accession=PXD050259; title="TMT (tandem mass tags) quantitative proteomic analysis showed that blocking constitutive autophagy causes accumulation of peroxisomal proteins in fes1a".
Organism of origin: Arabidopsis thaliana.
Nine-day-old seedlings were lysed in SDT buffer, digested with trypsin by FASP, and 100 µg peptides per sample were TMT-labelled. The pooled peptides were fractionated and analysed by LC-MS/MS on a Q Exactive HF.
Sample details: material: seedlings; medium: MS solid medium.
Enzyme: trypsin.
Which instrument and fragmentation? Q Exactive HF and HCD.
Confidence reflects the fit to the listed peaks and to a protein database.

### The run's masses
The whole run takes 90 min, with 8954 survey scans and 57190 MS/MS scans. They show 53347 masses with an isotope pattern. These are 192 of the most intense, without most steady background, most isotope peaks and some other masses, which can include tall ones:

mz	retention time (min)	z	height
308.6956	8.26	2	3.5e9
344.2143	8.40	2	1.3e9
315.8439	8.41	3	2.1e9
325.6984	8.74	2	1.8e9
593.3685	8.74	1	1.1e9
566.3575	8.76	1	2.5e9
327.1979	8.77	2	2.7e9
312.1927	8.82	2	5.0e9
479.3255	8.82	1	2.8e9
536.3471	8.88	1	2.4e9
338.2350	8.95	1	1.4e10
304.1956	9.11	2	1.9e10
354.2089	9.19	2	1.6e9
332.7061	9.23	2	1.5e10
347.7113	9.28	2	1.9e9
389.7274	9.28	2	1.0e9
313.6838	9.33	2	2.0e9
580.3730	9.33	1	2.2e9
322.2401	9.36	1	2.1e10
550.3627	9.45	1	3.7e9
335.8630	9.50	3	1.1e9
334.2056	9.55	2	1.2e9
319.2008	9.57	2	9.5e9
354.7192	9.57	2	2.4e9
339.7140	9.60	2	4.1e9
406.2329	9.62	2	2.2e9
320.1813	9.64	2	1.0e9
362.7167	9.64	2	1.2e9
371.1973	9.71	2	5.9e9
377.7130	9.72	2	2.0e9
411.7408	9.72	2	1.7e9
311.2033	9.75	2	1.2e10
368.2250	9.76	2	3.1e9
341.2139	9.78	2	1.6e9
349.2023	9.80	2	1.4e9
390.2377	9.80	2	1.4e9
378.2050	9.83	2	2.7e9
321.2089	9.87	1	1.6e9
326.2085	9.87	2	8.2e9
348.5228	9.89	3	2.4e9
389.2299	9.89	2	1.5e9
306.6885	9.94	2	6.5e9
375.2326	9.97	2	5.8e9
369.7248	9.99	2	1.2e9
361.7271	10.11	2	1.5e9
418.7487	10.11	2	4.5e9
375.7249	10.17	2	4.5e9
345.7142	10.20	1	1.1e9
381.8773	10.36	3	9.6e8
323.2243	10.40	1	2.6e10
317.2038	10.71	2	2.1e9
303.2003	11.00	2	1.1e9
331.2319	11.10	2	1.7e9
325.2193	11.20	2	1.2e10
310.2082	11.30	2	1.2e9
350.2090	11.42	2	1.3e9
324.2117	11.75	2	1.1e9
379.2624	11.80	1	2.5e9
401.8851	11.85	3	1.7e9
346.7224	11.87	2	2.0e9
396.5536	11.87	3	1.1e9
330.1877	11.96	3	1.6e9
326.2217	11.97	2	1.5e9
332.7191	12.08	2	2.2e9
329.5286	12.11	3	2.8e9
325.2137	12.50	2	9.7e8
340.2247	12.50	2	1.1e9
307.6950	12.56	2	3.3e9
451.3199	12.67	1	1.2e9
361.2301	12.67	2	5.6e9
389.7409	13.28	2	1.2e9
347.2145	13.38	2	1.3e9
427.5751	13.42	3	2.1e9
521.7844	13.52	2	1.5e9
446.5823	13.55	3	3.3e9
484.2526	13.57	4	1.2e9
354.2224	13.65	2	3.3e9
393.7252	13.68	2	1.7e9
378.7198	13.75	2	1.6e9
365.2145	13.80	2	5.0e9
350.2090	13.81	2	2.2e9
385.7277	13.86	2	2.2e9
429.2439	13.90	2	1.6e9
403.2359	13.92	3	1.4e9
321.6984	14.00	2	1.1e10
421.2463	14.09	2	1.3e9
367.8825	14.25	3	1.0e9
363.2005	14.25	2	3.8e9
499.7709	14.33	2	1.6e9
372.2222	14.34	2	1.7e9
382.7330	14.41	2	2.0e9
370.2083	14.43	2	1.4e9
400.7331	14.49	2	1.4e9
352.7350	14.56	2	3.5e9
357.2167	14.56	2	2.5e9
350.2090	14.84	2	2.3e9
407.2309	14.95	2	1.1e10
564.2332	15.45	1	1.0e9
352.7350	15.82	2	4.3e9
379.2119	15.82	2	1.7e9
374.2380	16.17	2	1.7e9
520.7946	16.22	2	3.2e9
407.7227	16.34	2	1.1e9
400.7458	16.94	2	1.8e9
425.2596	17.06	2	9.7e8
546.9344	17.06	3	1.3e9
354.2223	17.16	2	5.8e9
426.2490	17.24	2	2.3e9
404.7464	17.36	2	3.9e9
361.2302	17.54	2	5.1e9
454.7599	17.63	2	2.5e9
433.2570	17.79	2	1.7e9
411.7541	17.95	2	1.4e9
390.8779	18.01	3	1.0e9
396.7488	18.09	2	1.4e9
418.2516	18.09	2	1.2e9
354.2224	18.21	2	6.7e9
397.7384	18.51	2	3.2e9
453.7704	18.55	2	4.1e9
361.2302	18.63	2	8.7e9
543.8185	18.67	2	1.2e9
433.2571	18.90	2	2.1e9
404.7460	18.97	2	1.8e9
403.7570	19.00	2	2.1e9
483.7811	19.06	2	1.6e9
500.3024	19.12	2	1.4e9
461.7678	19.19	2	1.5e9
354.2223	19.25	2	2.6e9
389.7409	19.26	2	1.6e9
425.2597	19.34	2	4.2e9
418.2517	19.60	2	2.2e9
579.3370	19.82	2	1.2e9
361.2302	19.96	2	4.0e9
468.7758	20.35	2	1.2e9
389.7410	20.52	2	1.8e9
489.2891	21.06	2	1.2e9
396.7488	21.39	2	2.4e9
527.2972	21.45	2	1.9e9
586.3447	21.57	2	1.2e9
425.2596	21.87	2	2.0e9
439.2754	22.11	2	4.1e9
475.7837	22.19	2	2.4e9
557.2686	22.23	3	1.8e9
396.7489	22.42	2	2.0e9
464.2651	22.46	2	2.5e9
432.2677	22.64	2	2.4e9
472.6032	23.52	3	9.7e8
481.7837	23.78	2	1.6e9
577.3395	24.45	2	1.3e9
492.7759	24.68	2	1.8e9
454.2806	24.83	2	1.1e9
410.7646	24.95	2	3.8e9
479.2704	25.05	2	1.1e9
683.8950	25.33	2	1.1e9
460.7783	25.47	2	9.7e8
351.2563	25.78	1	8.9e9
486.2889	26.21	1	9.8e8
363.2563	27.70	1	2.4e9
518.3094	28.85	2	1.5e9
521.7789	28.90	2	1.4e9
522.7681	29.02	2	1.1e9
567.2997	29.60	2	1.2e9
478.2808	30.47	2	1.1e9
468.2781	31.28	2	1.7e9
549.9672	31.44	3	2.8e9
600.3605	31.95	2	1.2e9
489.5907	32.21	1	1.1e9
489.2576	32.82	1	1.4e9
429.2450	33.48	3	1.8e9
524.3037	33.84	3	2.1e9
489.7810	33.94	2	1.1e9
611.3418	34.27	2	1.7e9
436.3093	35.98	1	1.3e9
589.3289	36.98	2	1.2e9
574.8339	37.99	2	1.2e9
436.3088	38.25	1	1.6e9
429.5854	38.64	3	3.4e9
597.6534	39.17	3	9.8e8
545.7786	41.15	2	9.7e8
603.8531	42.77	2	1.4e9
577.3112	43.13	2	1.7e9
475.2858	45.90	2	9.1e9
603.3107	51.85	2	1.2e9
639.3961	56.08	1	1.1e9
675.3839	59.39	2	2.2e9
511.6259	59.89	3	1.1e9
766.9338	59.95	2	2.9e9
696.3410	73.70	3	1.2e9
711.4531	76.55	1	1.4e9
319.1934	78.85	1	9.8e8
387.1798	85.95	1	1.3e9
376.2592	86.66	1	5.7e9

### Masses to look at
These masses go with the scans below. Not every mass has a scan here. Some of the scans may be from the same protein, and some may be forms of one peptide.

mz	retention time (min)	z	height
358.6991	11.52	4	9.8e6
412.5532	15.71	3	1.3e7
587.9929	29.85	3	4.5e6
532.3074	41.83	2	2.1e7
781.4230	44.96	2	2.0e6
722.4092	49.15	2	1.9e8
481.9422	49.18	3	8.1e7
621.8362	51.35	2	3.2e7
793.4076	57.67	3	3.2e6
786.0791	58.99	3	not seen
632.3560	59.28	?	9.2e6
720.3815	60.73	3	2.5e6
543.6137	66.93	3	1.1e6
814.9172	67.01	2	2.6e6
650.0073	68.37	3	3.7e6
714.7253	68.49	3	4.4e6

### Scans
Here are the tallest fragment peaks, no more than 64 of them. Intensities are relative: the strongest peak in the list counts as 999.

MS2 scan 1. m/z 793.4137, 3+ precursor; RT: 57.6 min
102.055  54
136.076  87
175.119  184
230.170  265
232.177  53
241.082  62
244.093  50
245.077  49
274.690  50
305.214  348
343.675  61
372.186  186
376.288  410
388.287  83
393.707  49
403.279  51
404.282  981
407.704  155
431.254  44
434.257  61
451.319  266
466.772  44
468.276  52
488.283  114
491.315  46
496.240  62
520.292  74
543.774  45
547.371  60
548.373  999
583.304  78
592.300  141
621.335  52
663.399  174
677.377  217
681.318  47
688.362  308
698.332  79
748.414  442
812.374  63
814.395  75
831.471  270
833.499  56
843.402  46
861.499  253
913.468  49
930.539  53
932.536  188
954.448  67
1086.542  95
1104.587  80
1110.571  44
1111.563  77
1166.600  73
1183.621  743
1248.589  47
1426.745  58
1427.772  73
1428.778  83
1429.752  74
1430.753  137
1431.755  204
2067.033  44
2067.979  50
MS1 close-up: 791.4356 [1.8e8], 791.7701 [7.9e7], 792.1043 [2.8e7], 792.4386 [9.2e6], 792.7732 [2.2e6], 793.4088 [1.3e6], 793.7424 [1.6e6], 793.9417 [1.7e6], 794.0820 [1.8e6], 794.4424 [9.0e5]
Proposed sequence: [+304.2071]-YDDNAAVVIDQEGNPK[+304.2071], carrying a sodium ion in place of a proton (+21.982 Da) at an undetermined site (90%)
Interpreted peaks: {"102.06": "immonium E", "136.08": "immonium Y", "274.69": "y2++", "305.21": "intact tag", "451.32": "y1+", "468.28": "b1+", "548.37": "y2+", "583.30": "b2+", "698.33": "b3+", "812.37": "b4+", "954.45": "b6+"}

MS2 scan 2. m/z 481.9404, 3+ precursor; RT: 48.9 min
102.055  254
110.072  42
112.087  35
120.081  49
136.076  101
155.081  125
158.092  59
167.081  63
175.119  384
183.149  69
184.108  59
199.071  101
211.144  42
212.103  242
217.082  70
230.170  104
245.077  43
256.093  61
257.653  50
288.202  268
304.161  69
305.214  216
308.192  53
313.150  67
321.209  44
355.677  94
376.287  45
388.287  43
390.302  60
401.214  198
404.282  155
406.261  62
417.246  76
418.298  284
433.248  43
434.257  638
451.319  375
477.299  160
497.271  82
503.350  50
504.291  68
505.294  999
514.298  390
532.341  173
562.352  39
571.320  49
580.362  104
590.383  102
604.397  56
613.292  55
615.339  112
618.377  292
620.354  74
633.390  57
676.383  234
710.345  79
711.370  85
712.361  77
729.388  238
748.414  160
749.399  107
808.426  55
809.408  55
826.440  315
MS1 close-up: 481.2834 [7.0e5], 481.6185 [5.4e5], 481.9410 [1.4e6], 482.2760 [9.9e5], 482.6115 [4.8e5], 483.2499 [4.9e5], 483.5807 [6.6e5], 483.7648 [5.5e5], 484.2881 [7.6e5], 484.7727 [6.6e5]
Proposed sequence: [+304.2071]-EAIPNTPLER (99%)
Interpreted peaks: {"102.06": "immonium E", "112.09": "immonium R-NH3", "158.09": "y1-NH3+", "175.12": "y1+", "183.15": "internal IP-CO", "184.11": "internal PN-CO", "211.14": "internal IP", "212.10": "internal PN", "257.65": "y4++", "304.16": "y2+", "305.21": "intact tag", "313.15": "internal PNT", "406.26": "a1+", "417.25": "y3+", "434.26": "b1+", "477.30": "a2+", "497.27": "y4-NH3+", "505.29": "b2+", "514.30": "y4+", "590.38": "a3+", "615.34": "y5+", "618.38": "b3+", "712.36": "y6-NH3+", "729.39": "y6+", "808.43": "y7-H2O+", "809.41": "y7-NH3+", "826.44": "y7+"}

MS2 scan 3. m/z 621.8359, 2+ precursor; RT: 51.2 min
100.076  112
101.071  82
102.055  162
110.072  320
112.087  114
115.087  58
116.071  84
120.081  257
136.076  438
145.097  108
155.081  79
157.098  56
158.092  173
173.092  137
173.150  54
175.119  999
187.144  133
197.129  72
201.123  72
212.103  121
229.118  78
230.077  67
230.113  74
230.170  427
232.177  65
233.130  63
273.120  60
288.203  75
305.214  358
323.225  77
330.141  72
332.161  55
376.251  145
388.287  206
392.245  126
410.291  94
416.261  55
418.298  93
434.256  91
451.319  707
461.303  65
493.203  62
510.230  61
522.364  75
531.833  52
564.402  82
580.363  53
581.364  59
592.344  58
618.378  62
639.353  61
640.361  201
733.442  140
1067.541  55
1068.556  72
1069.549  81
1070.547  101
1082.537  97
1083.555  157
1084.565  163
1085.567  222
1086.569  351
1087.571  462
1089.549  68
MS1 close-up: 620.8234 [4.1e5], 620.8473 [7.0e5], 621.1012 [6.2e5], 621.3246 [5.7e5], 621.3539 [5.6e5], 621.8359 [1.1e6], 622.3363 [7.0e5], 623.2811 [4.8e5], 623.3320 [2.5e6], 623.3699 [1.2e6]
Proposed sequence: [+304.2071]-SIDLYGDR (25%)
Interpreted peaks: {"112.09": "immonium R-NH3", "136.08": "immonium Y", "158.09": "y1-NH3+", "175.12": "y1+", "273.12": "y2-NH3+", "305.21": "intact tag", "330.14": "y3-NH3+", "392.25": "b1+", "493.20": "y4-NH3+", "510.23": "y4+", "733.44": "b4+", "1068.56": "b7+"}

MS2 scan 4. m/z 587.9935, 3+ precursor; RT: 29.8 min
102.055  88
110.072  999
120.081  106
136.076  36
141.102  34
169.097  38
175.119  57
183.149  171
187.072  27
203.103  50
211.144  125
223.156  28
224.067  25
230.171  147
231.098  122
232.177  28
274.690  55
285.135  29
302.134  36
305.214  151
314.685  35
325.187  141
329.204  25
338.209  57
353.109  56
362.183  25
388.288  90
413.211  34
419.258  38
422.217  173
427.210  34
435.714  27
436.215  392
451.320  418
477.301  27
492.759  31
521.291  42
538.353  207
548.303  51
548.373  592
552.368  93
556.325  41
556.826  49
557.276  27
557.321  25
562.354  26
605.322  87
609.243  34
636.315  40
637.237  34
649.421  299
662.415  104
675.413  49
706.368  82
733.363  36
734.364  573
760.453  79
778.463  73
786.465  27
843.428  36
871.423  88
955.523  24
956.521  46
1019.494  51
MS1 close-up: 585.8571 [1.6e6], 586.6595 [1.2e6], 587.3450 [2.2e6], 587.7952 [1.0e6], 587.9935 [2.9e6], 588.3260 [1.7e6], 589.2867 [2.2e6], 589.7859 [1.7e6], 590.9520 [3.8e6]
Proposed sequence: [+304.2071]-NEGEHIEPTK[+304.2071] (99%)
Interpreted peaks: {"102.06": "immonium E", "110.07": "immonium H", "187.07": "internal EG", "305.21": "intact tag", "419.26": "b1+", "427.21": "b5-H2O++", "436.22": "b5++", "451.32": "y1+", "492.76": "b6++", "548.30": "b2+", "552.37": "y2+", "557.28": "b7++", "605.32": "b3+", "649.42": "y3+", "706.37": "a4+", "734.36": "b4+", "760.45": "y4-H2O+", "778.46": "y4+", "843.43": "a5+", "871.42": "b5+"}

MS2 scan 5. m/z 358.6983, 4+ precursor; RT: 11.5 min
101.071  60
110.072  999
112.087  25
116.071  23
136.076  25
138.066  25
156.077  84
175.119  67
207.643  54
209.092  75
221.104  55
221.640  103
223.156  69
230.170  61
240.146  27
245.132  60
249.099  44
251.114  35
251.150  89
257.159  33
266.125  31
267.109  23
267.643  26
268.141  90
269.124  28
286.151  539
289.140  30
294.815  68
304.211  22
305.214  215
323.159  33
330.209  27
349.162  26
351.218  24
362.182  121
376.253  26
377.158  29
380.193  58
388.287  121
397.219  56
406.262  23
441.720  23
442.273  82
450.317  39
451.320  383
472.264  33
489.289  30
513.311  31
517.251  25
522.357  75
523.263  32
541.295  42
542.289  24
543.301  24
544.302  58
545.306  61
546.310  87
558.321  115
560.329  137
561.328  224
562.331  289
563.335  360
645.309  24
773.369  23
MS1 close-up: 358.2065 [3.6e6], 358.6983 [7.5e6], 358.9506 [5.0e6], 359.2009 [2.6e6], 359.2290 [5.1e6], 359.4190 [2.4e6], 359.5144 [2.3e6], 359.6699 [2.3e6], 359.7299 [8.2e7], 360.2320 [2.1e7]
Proposed sequence: HLEHQQHAK[+304.2071] (99%)
Interpreted peaks: {"101.07": "immonium Q", "110.07": "immonium H", "223.16": "a2+", "251.15": "b2+", "305.21": "intact tag", "323.16": "b5++", "330.21": "y3++", "362.18": "b3-H2O+", "380.19": "b3+", "451.32": "y1+", "517.25": "b4+", "522.36": "y2+", "645.31": "b5+", "773.37": "b6+"}

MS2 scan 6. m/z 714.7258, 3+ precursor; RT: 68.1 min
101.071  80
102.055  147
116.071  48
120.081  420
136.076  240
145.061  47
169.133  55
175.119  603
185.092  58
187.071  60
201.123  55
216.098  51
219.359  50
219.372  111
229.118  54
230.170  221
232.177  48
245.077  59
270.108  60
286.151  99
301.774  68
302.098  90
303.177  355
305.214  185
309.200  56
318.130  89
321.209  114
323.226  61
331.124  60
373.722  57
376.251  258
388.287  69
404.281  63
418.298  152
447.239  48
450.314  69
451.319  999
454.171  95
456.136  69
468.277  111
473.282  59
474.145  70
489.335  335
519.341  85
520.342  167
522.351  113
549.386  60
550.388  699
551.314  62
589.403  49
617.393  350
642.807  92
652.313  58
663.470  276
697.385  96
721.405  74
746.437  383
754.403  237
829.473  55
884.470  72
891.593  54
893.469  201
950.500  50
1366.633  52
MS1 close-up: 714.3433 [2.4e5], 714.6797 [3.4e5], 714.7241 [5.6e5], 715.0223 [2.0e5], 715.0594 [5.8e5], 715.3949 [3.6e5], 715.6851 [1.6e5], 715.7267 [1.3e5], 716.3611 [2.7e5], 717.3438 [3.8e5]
Proposed sequence: [+304.2071]-ALQEM[+15.9949]GN[+0.9840]GEDLLVK[+304.2071] (90%)
Interpreted peaks: {"101.07": "immonium Q", "102.06": "immonium E", "302.10": "internal N[+0.9840]GE", "305.21": "intact tag", "376.25": "b1+", "451.32": "y1+", "489.34": "b2+", "550.39": "y2+", "589.40": "a3+", "617.39": "b3+", "663.47": "y3+", "746.44": "b4+", "829.47": "b5-CH4SO+", "891.59": "y5+", "893.47": "b5+", "950.50": "b6+"}

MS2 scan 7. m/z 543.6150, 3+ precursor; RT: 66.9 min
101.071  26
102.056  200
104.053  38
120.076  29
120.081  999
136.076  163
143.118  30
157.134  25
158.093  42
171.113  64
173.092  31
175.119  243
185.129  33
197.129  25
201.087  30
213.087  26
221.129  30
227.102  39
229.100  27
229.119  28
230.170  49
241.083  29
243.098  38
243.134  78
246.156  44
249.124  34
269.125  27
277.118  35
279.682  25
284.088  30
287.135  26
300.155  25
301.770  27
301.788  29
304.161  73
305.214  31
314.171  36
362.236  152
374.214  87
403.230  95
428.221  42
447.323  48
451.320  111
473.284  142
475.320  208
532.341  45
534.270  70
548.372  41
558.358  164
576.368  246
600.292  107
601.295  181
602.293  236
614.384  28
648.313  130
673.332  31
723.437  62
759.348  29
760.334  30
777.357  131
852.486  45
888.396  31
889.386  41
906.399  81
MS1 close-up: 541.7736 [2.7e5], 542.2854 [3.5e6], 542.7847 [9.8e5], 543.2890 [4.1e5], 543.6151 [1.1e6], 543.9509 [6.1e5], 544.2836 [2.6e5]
Proposed sequence: [+304.2071]-GLTFEENMVER (99%)
Interpreted peaks: {"102.06": "immonium E", "104.05": "immonium M", "120.08": "immonium F", "158.09": "y1-NH3+", "175.12": "y1+", "221.13": "internal TF-CO", "229.12": "internal VE", "249.12": "internal TF", "277.12": "internal FE", "287.14": "y2-NH3+", "304.16": "y2+", "305.21": "intact tag", "362.24": "b1+", "403.23": "y3+", "447.32": "a2+", "475.32": "b2+", "534.27": "y4+", "548.37": "a3+", "558.36": "b3-H2O+", "576.37": "b3+", "648.31": "y5+", "723.44": "b4+", "759.35": "y6-H2O+", "760.33": "y6-NH3+", "777.36": "y6+", "852.49": "b5+", "888.40": "y7-H2O+", "906.40": "y7+"}

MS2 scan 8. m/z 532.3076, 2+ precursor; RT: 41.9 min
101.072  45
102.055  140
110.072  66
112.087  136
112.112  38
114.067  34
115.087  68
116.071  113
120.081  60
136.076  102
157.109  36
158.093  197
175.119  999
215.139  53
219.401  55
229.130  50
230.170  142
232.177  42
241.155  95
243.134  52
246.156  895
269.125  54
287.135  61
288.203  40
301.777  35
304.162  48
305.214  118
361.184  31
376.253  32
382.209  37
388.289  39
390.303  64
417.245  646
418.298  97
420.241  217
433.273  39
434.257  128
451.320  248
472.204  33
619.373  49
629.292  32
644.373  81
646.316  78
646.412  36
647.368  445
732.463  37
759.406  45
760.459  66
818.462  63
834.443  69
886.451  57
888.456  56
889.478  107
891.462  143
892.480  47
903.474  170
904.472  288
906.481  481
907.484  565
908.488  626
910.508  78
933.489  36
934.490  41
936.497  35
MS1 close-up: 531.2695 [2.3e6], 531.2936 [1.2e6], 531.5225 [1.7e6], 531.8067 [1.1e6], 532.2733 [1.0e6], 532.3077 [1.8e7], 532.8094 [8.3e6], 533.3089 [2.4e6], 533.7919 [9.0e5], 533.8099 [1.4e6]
Proposed sequence: [+304.2071]-LGGDLER (25%)
Interpreted peaks: {"102.06": "immonium E", "112.09": "immonium R-NH3", "157.11": "y1-H2O+", "158.09": "y1-NH3+", "175.12": "y1+", "287.14": "y2-NH3+", "304.16": "y2+", "305.21": "intact tag", "390.30": "a1+", "417.25": "y3+", "418.30": "b1+", "619.37": "a4+", "629.29": "y6-NH3+", "646.32": "y6+", "647.37": "b4+", "732.46": "a5+", "760.46": "b5+"}

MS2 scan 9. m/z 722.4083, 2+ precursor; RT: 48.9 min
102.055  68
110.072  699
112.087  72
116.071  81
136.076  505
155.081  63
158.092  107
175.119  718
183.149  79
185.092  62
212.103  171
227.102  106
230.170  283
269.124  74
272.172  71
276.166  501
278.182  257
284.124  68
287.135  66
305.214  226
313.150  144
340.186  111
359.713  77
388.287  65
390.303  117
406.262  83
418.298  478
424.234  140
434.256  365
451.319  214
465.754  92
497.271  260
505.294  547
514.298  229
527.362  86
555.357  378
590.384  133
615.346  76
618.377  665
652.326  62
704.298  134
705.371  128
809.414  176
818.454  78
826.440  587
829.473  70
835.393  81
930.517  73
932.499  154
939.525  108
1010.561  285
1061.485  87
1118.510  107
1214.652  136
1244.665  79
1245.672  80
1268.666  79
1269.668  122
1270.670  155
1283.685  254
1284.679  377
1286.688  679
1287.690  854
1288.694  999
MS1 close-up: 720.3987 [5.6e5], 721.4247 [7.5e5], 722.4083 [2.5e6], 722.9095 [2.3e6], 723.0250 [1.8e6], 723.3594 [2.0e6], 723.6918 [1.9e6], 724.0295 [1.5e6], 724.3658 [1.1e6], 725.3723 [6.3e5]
Same neutral mass as scan 2, at another charge and at about the same time. The peaks in common include that scan's b1+, b2+, b3+, y1+, y4+, y5+ and y7+.
Proposed sequence: [+304.2071]-EAIPNTPLER (99%)
Interpreted peaks: {"102.06": "immonium E", "112.09": "immonium R-NH3", "158.09": "y1-NH3+", "175.12": "y1+", "287.14": "y2-NH3+", "305.21": "intact tag", "313.15": "internal PNT", "340.19": "internal PLE", "406.26": "a1+", "434.26": "b1+", "497.27": "y4-NH3+", "505.29": "b2+", "514.30": "y4+", "590.38": "a3+", "615.35": "y5+", "618.38": "b3+", "652.33": "internal PNTPLE", "809.41": "y7-NH3+", "826.44": "y7+", "829.47": "b5+", "930.52": "b6+", "939.53": "y8+", "1010.56": "y9+"}

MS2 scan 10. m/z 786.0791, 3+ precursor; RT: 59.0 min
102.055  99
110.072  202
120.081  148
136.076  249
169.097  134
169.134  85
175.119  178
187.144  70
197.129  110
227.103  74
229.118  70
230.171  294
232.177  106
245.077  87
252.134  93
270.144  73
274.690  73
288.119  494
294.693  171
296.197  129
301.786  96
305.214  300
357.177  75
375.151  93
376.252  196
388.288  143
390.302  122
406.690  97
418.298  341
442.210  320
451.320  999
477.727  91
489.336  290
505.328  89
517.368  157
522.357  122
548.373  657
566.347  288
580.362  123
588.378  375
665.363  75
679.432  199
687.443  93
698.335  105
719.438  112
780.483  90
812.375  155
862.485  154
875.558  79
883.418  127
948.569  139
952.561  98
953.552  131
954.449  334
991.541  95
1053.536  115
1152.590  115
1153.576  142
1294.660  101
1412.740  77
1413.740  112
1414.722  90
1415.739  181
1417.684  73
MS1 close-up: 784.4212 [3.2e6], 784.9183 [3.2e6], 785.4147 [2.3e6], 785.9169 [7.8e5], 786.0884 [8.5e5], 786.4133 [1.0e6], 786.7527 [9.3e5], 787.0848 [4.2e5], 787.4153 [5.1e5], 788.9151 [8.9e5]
Against scan 1, this peptide measures about 22.00 Da lighter. Shared peaks include scan 1's b3+, b4+, b6+, y1+, y2+ and y2++.
Proposed sequence: [+304.2071]-YDDNAAVVIDQEGNPK[+304.2071] (99%)
Interpreted peaks: {"102.06": "immonium E", "136.08": "immonium Y", "274.69": "y2++", "305.21": "intact tag", "357.18": "internal IDQ", "451.32": "y1+", "548.37": "y2+", "698.34": "b3+", "719.44": "y4+", "812.38": "b4+", "883.42": "b5+", "954.45": "b6+", "1152.59": "b8+"}

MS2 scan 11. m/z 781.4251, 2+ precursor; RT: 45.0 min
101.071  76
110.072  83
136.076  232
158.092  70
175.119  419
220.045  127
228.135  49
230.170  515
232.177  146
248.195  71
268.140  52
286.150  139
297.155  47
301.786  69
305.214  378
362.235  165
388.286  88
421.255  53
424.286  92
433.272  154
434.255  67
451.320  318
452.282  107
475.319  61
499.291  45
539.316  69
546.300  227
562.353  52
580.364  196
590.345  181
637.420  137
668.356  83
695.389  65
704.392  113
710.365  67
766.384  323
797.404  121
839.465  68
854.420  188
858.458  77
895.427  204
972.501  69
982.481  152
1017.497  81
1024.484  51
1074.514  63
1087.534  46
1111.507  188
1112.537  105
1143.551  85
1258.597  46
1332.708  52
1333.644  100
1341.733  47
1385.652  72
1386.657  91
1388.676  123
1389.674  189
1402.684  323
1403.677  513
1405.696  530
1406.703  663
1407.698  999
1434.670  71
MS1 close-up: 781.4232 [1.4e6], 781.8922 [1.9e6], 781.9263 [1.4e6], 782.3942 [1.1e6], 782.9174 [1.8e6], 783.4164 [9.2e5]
Proposed sequence: [+304.2071]-GLDNYN[+0.9840]EK[+304.2071] (99%)
Interpreted peaks: {"136.08": "immonium Y", "305.21": "intact tag", "362.24": "b1+", "451.32": "y1+", "475.32": "b2+", "562.35": "a3+", "580.36": "y2+", "590.35": "b3+", "695.39": "y3+", "704.39": "b4+", "858.46": "y4+", "972.50": "y5+", "982.48": "b6+", "1087.53": "y6+", "1111.51": "b7+"}

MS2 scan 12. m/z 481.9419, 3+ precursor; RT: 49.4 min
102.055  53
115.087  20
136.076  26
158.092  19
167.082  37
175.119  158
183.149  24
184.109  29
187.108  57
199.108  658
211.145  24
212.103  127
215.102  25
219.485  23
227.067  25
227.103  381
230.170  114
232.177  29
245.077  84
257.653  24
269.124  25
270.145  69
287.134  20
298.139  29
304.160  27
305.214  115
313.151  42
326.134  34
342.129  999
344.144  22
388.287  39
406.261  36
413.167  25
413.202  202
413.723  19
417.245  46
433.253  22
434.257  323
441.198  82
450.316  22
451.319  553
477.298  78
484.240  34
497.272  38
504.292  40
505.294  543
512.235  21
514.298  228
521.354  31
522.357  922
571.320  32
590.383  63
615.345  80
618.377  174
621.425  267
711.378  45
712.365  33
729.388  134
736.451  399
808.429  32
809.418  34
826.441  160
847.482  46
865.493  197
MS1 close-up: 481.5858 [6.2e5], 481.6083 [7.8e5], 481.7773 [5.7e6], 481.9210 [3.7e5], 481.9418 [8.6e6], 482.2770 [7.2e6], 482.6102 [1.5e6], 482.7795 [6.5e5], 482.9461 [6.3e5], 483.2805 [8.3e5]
The same neutral mass as scan 9, at another charge. Recurring here: scan 9's b1+, b2+, b3+, y1+, y4+, y5+ and y7+.
Proposed sequence: [+304.2071]-EAIPNTPLER (99%)
Interpreted peaks: {"102.06": "immonium E", "158.09": "y1-NH3+", "175.12": "y1+", "257.65": "y4++", "287.13": "y2-NH3+", "304.16": "y2+", "305.21": "intact tag", "313.15": "internal PNT", "406.26": "a1+", "413.72": "y7++", "417.25": "y3+", "434.26": "b1+", "477.30": "a2+", "497.27": "y4-NH3+", "505.29": "b2+", "514.30": "y4+", "590.38": "a3+", "615.35": "y5+", "618.38": "b3+", "711.38": "y6-H2O+", "712.37": "y6-NH3+", "729.39": "y6+", "808.43": "y7-H2O+", "809.42": "y7-NH3+", "826.44": "y7+"}

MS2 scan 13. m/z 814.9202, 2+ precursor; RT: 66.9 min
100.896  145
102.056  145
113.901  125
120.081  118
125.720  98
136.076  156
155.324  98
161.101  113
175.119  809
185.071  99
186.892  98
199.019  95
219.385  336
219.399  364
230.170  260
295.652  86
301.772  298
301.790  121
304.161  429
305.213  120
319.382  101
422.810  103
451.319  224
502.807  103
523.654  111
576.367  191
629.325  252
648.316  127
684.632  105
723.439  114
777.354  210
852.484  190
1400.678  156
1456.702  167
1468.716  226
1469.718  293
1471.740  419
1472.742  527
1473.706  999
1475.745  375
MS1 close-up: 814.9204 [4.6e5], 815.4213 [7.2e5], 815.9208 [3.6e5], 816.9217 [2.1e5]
The same neutral mass as scan 7, at another charge and at about the same time. Recurring here: that scan's b3+, b4+, b5+, y1+, y2+, y5+ and y6+.
Proposed sequence: [+304.2071]-GLTFEENMVER (99%)
Interpreted peaks: {"102.06": "immonium E", "120.08": "immonium F", "175.12": "y1+", "304.16": "y2+", "305.21": "intact tag", "576.37": "b3+", "648.32": "y5+", "723.44": "b4+", "777.35": "y6+", "852.48": "b5+"}

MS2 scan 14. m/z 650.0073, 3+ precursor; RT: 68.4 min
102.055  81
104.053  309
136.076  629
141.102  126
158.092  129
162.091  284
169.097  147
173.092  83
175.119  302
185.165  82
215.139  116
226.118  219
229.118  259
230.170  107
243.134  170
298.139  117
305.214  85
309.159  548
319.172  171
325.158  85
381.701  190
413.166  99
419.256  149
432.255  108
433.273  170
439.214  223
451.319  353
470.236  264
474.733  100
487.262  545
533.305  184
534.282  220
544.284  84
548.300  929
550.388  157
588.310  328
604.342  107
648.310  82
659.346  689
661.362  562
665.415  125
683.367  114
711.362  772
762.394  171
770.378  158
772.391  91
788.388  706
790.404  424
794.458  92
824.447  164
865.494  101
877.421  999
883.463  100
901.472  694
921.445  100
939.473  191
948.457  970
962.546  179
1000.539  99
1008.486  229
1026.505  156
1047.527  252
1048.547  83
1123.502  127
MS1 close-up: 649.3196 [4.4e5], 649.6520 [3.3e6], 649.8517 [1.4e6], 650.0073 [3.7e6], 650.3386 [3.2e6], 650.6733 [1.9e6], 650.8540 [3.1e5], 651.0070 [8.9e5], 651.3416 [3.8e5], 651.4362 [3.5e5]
Proposed sequence: [+304.2071]-NDDLDAVLEATPQSR (90%)
Interpreted peaks: {"102.06": "immonium E", "158.09": "y1-NH3+", "173.09": "internal AT", "175.12": "y1+", "215.14": "internal LE-CO", "226.12": "internal PQ", "229.12": "internal DL", "243.13": "internal LE", "305.21": "intact tag", "419.26": "b1+", "470.24": "y4-NH3+", "487.26": "y4+", "534.28": "b2+", "588.31": "y5+", "659.35": "y6+", "762.39": "b4+", "770.38": "y7-H2O+", "788.39": "y7+", "877.42": "b5+", "883.46": "y8-H2O+", "901.47": "y8+", "948.46": "b6+", "1000.54": "y9+", "1047.53": "b7+"}

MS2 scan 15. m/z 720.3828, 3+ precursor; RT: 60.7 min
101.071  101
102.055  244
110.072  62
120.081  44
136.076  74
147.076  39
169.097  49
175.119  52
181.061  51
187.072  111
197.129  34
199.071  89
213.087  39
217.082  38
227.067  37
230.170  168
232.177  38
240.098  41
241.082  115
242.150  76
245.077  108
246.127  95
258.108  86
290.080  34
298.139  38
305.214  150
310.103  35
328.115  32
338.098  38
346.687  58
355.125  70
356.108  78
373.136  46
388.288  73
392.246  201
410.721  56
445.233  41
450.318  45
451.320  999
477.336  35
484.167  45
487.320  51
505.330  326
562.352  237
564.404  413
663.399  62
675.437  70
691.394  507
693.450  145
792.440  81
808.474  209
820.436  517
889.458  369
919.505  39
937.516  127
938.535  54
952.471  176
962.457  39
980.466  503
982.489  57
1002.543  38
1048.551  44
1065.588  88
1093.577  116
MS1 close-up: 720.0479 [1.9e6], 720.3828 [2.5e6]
Proposed sequence: [+304.2071]-SIGEEC[+57.0215]IQEDELK[+304.2071] selected as M+1 (99%)
Interpreted peaks: {"101.07": "immonium Q", "102.06": "immonium E", "187.07": "internal GE", "217.08": "internal ED-CO", "227.07": "internal ED-H2O", "240.10": "internal QE-H2O", "242.15": "internal IQ", "245.08": "internal ED", "258.11": "internal QE", "290.08": "internal EC[+57.0215]", "305.21": "intact tag", "355.13": "internal QED-H2O", "373.14": "internal QED", "392.25": "b1+", "451.32": "y1+", "477.34": "a2+", "487.32": "b2-H2O+", "505.33": "b2+", "562.35": "b3+", "564.40": "y2+", "663.40": "a4+", "675.44": "y3-H2O+", "691.39": "b4+", "693.45": "y3+", "792.44": "a5+", "808.47": "y4+", "820.44": "b5+", "919.51": "y5-H2O+", "937.52": "y5+", "952.47": "a6+", "962.46": "b6-H2O+", "980.47": "b6+", "1048.55": "y6-NH3+"}

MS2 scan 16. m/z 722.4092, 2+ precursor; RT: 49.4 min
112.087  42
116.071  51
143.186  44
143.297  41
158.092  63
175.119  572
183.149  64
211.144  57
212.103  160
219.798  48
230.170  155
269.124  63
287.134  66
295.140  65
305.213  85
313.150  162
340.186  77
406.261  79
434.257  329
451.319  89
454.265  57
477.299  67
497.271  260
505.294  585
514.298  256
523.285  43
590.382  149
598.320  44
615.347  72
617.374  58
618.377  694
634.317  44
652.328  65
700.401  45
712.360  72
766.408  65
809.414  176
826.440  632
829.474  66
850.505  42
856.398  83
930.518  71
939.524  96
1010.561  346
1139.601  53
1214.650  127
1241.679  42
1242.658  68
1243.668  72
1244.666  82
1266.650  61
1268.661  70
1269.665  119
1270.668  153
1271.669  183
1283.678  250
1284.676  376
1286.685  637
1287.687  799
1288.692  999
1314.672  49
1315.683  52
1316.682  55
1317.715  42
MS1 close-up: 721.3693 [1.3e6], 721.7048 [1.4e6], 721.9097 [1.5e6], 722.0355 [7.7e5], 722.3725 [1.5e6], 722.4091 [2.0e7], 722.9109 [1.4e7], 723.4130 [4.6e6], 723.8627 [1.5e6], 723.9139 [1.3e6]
The same neutral mass as scan 12, at another charge and at about the same time. The peaks in common include that scan's b1+, b2+, b3+, y1+, y4+, y5+ and y7+.
Proposed sequence: [+304.2071]-EAIPNTPLER (99%)
Interpreted peaks: {"112.09": "immonium R-NH3", "158.09": "y1-NH3+", "175.12": "y1+", "183.15": "internal IP-CO", "211.14": "internal IP", "212.10": "internal PN", "287.13": "y2-NH3+", "295.14": "internal PNT-H2O", "305.21": "intact tag", "313.15": "internal PNT", "340.19": "internal PLE", "406.26": "a1+", "434.26": "b1+", "477.30": "a2+", "497.27": "y4-NH3+", "505.29": "b2+", "514.30": "y4+", "523.29": "internal PNTPL", "590.38": "a3+", "598.32": "y5-NH3+", "615.35": "y5+", "618.38": "b3+", "652.33": "internal PNTPLE", "712.36": "y6-NH3+", "809.41": "y7-NH3+", "826.44": "y7+", "829.47": "b5+", "930.52": "b6+", "939.52": "y8+", "1010.56": "y9+"}

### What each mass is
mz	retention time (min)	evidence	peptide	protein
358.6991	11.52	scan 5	HLEHQQHAK[+304.2071]	AT4g30010/F6G3_40 (Q9SZV4)
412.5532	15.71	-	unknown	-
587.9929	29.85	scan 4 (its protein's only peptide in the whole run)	[+304.2071]-NEGEHIEPTK[+304.2071]	hypothetical protein (A0A7G2FJ09) (rests on one peptide)
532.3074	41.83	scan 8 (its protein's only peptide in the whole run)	[+304.2071]-LGGDLER (only a guess)	At1g28350, if the peptide is right (rests on one peptide)
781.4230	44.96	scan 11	[+304.2071]-GLDNYN[+0.9840]EK[+304.2071]	AT4g30010/F6G3_40 (Q9SZV4)
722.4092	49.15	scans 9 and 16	[+304.2071]-EAIPNTPLER	rpl14
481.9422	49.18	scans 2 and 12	[+304.2071]-EAIPNTPLER	rpl14
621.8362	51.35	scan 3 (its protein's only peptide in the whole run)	[+304.2071]-SIDLYGDR (only a guess)	At4g29120, if the peptide is right (rests on one peptide)
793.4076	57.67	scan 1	[+304.2071]-YDDNAAVVIDQEGNPK[+304.2071] and a sodium ion in place of a proton (+21.982 Da), position not fixed by the fragments	rpl14
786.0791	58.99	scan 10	[+304.2071]-YDDNAAVVIDQEGNPK[+304.2071]	rpl14
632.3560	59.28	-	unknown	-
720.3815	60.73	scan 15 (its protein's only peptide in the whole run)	[+304.2071]-SIGEEC[+57.0215]IQEDELK[+304.2071] selected as M+1	At1g28350 (rests on one peptide)
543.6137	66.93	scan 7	[+304.2071]-GLTFEENMVER	hypothetical protein (A0A7G2DTK3)
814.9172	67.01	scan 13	[+304.2071]-GLTFEENMVER	hypothetical protein (A0A7G2DTK3)
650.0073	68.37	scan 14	[+304.2071]-NDDLDAVLEATPQSR	hypothetical protein (A0A7G2DTK3)
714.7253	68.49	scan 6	[+304.2071]-ALQEM[+15.9949]GN[+0.9840]GEDLLVK[+304.2071]	hypothetical protein (A0A7G2DTK3)

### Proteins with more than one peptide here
- Scans 1, 2, 9, 10, 12 and 16: 2 peptides of Large ribosomal subunit protein uL14c (rpl14, P56792). These scans cover residues 45-54 and 79-94 of its 122 residues.
- Scans 5 and 11: 2 peptides of AT4g30010/F6G3_40 (At4g30010, Q9SZV4). These scans cover residues 38-45 and 77-85 of its 90 residues.
- Scans 6, 7, 13 and 14: 3 peptides of hypothetical protein (AT9943_LOCUS1391, A0A7G2DTK3). These scans cover residues 68-81, 100-114 and 249-259 of its 404 residues.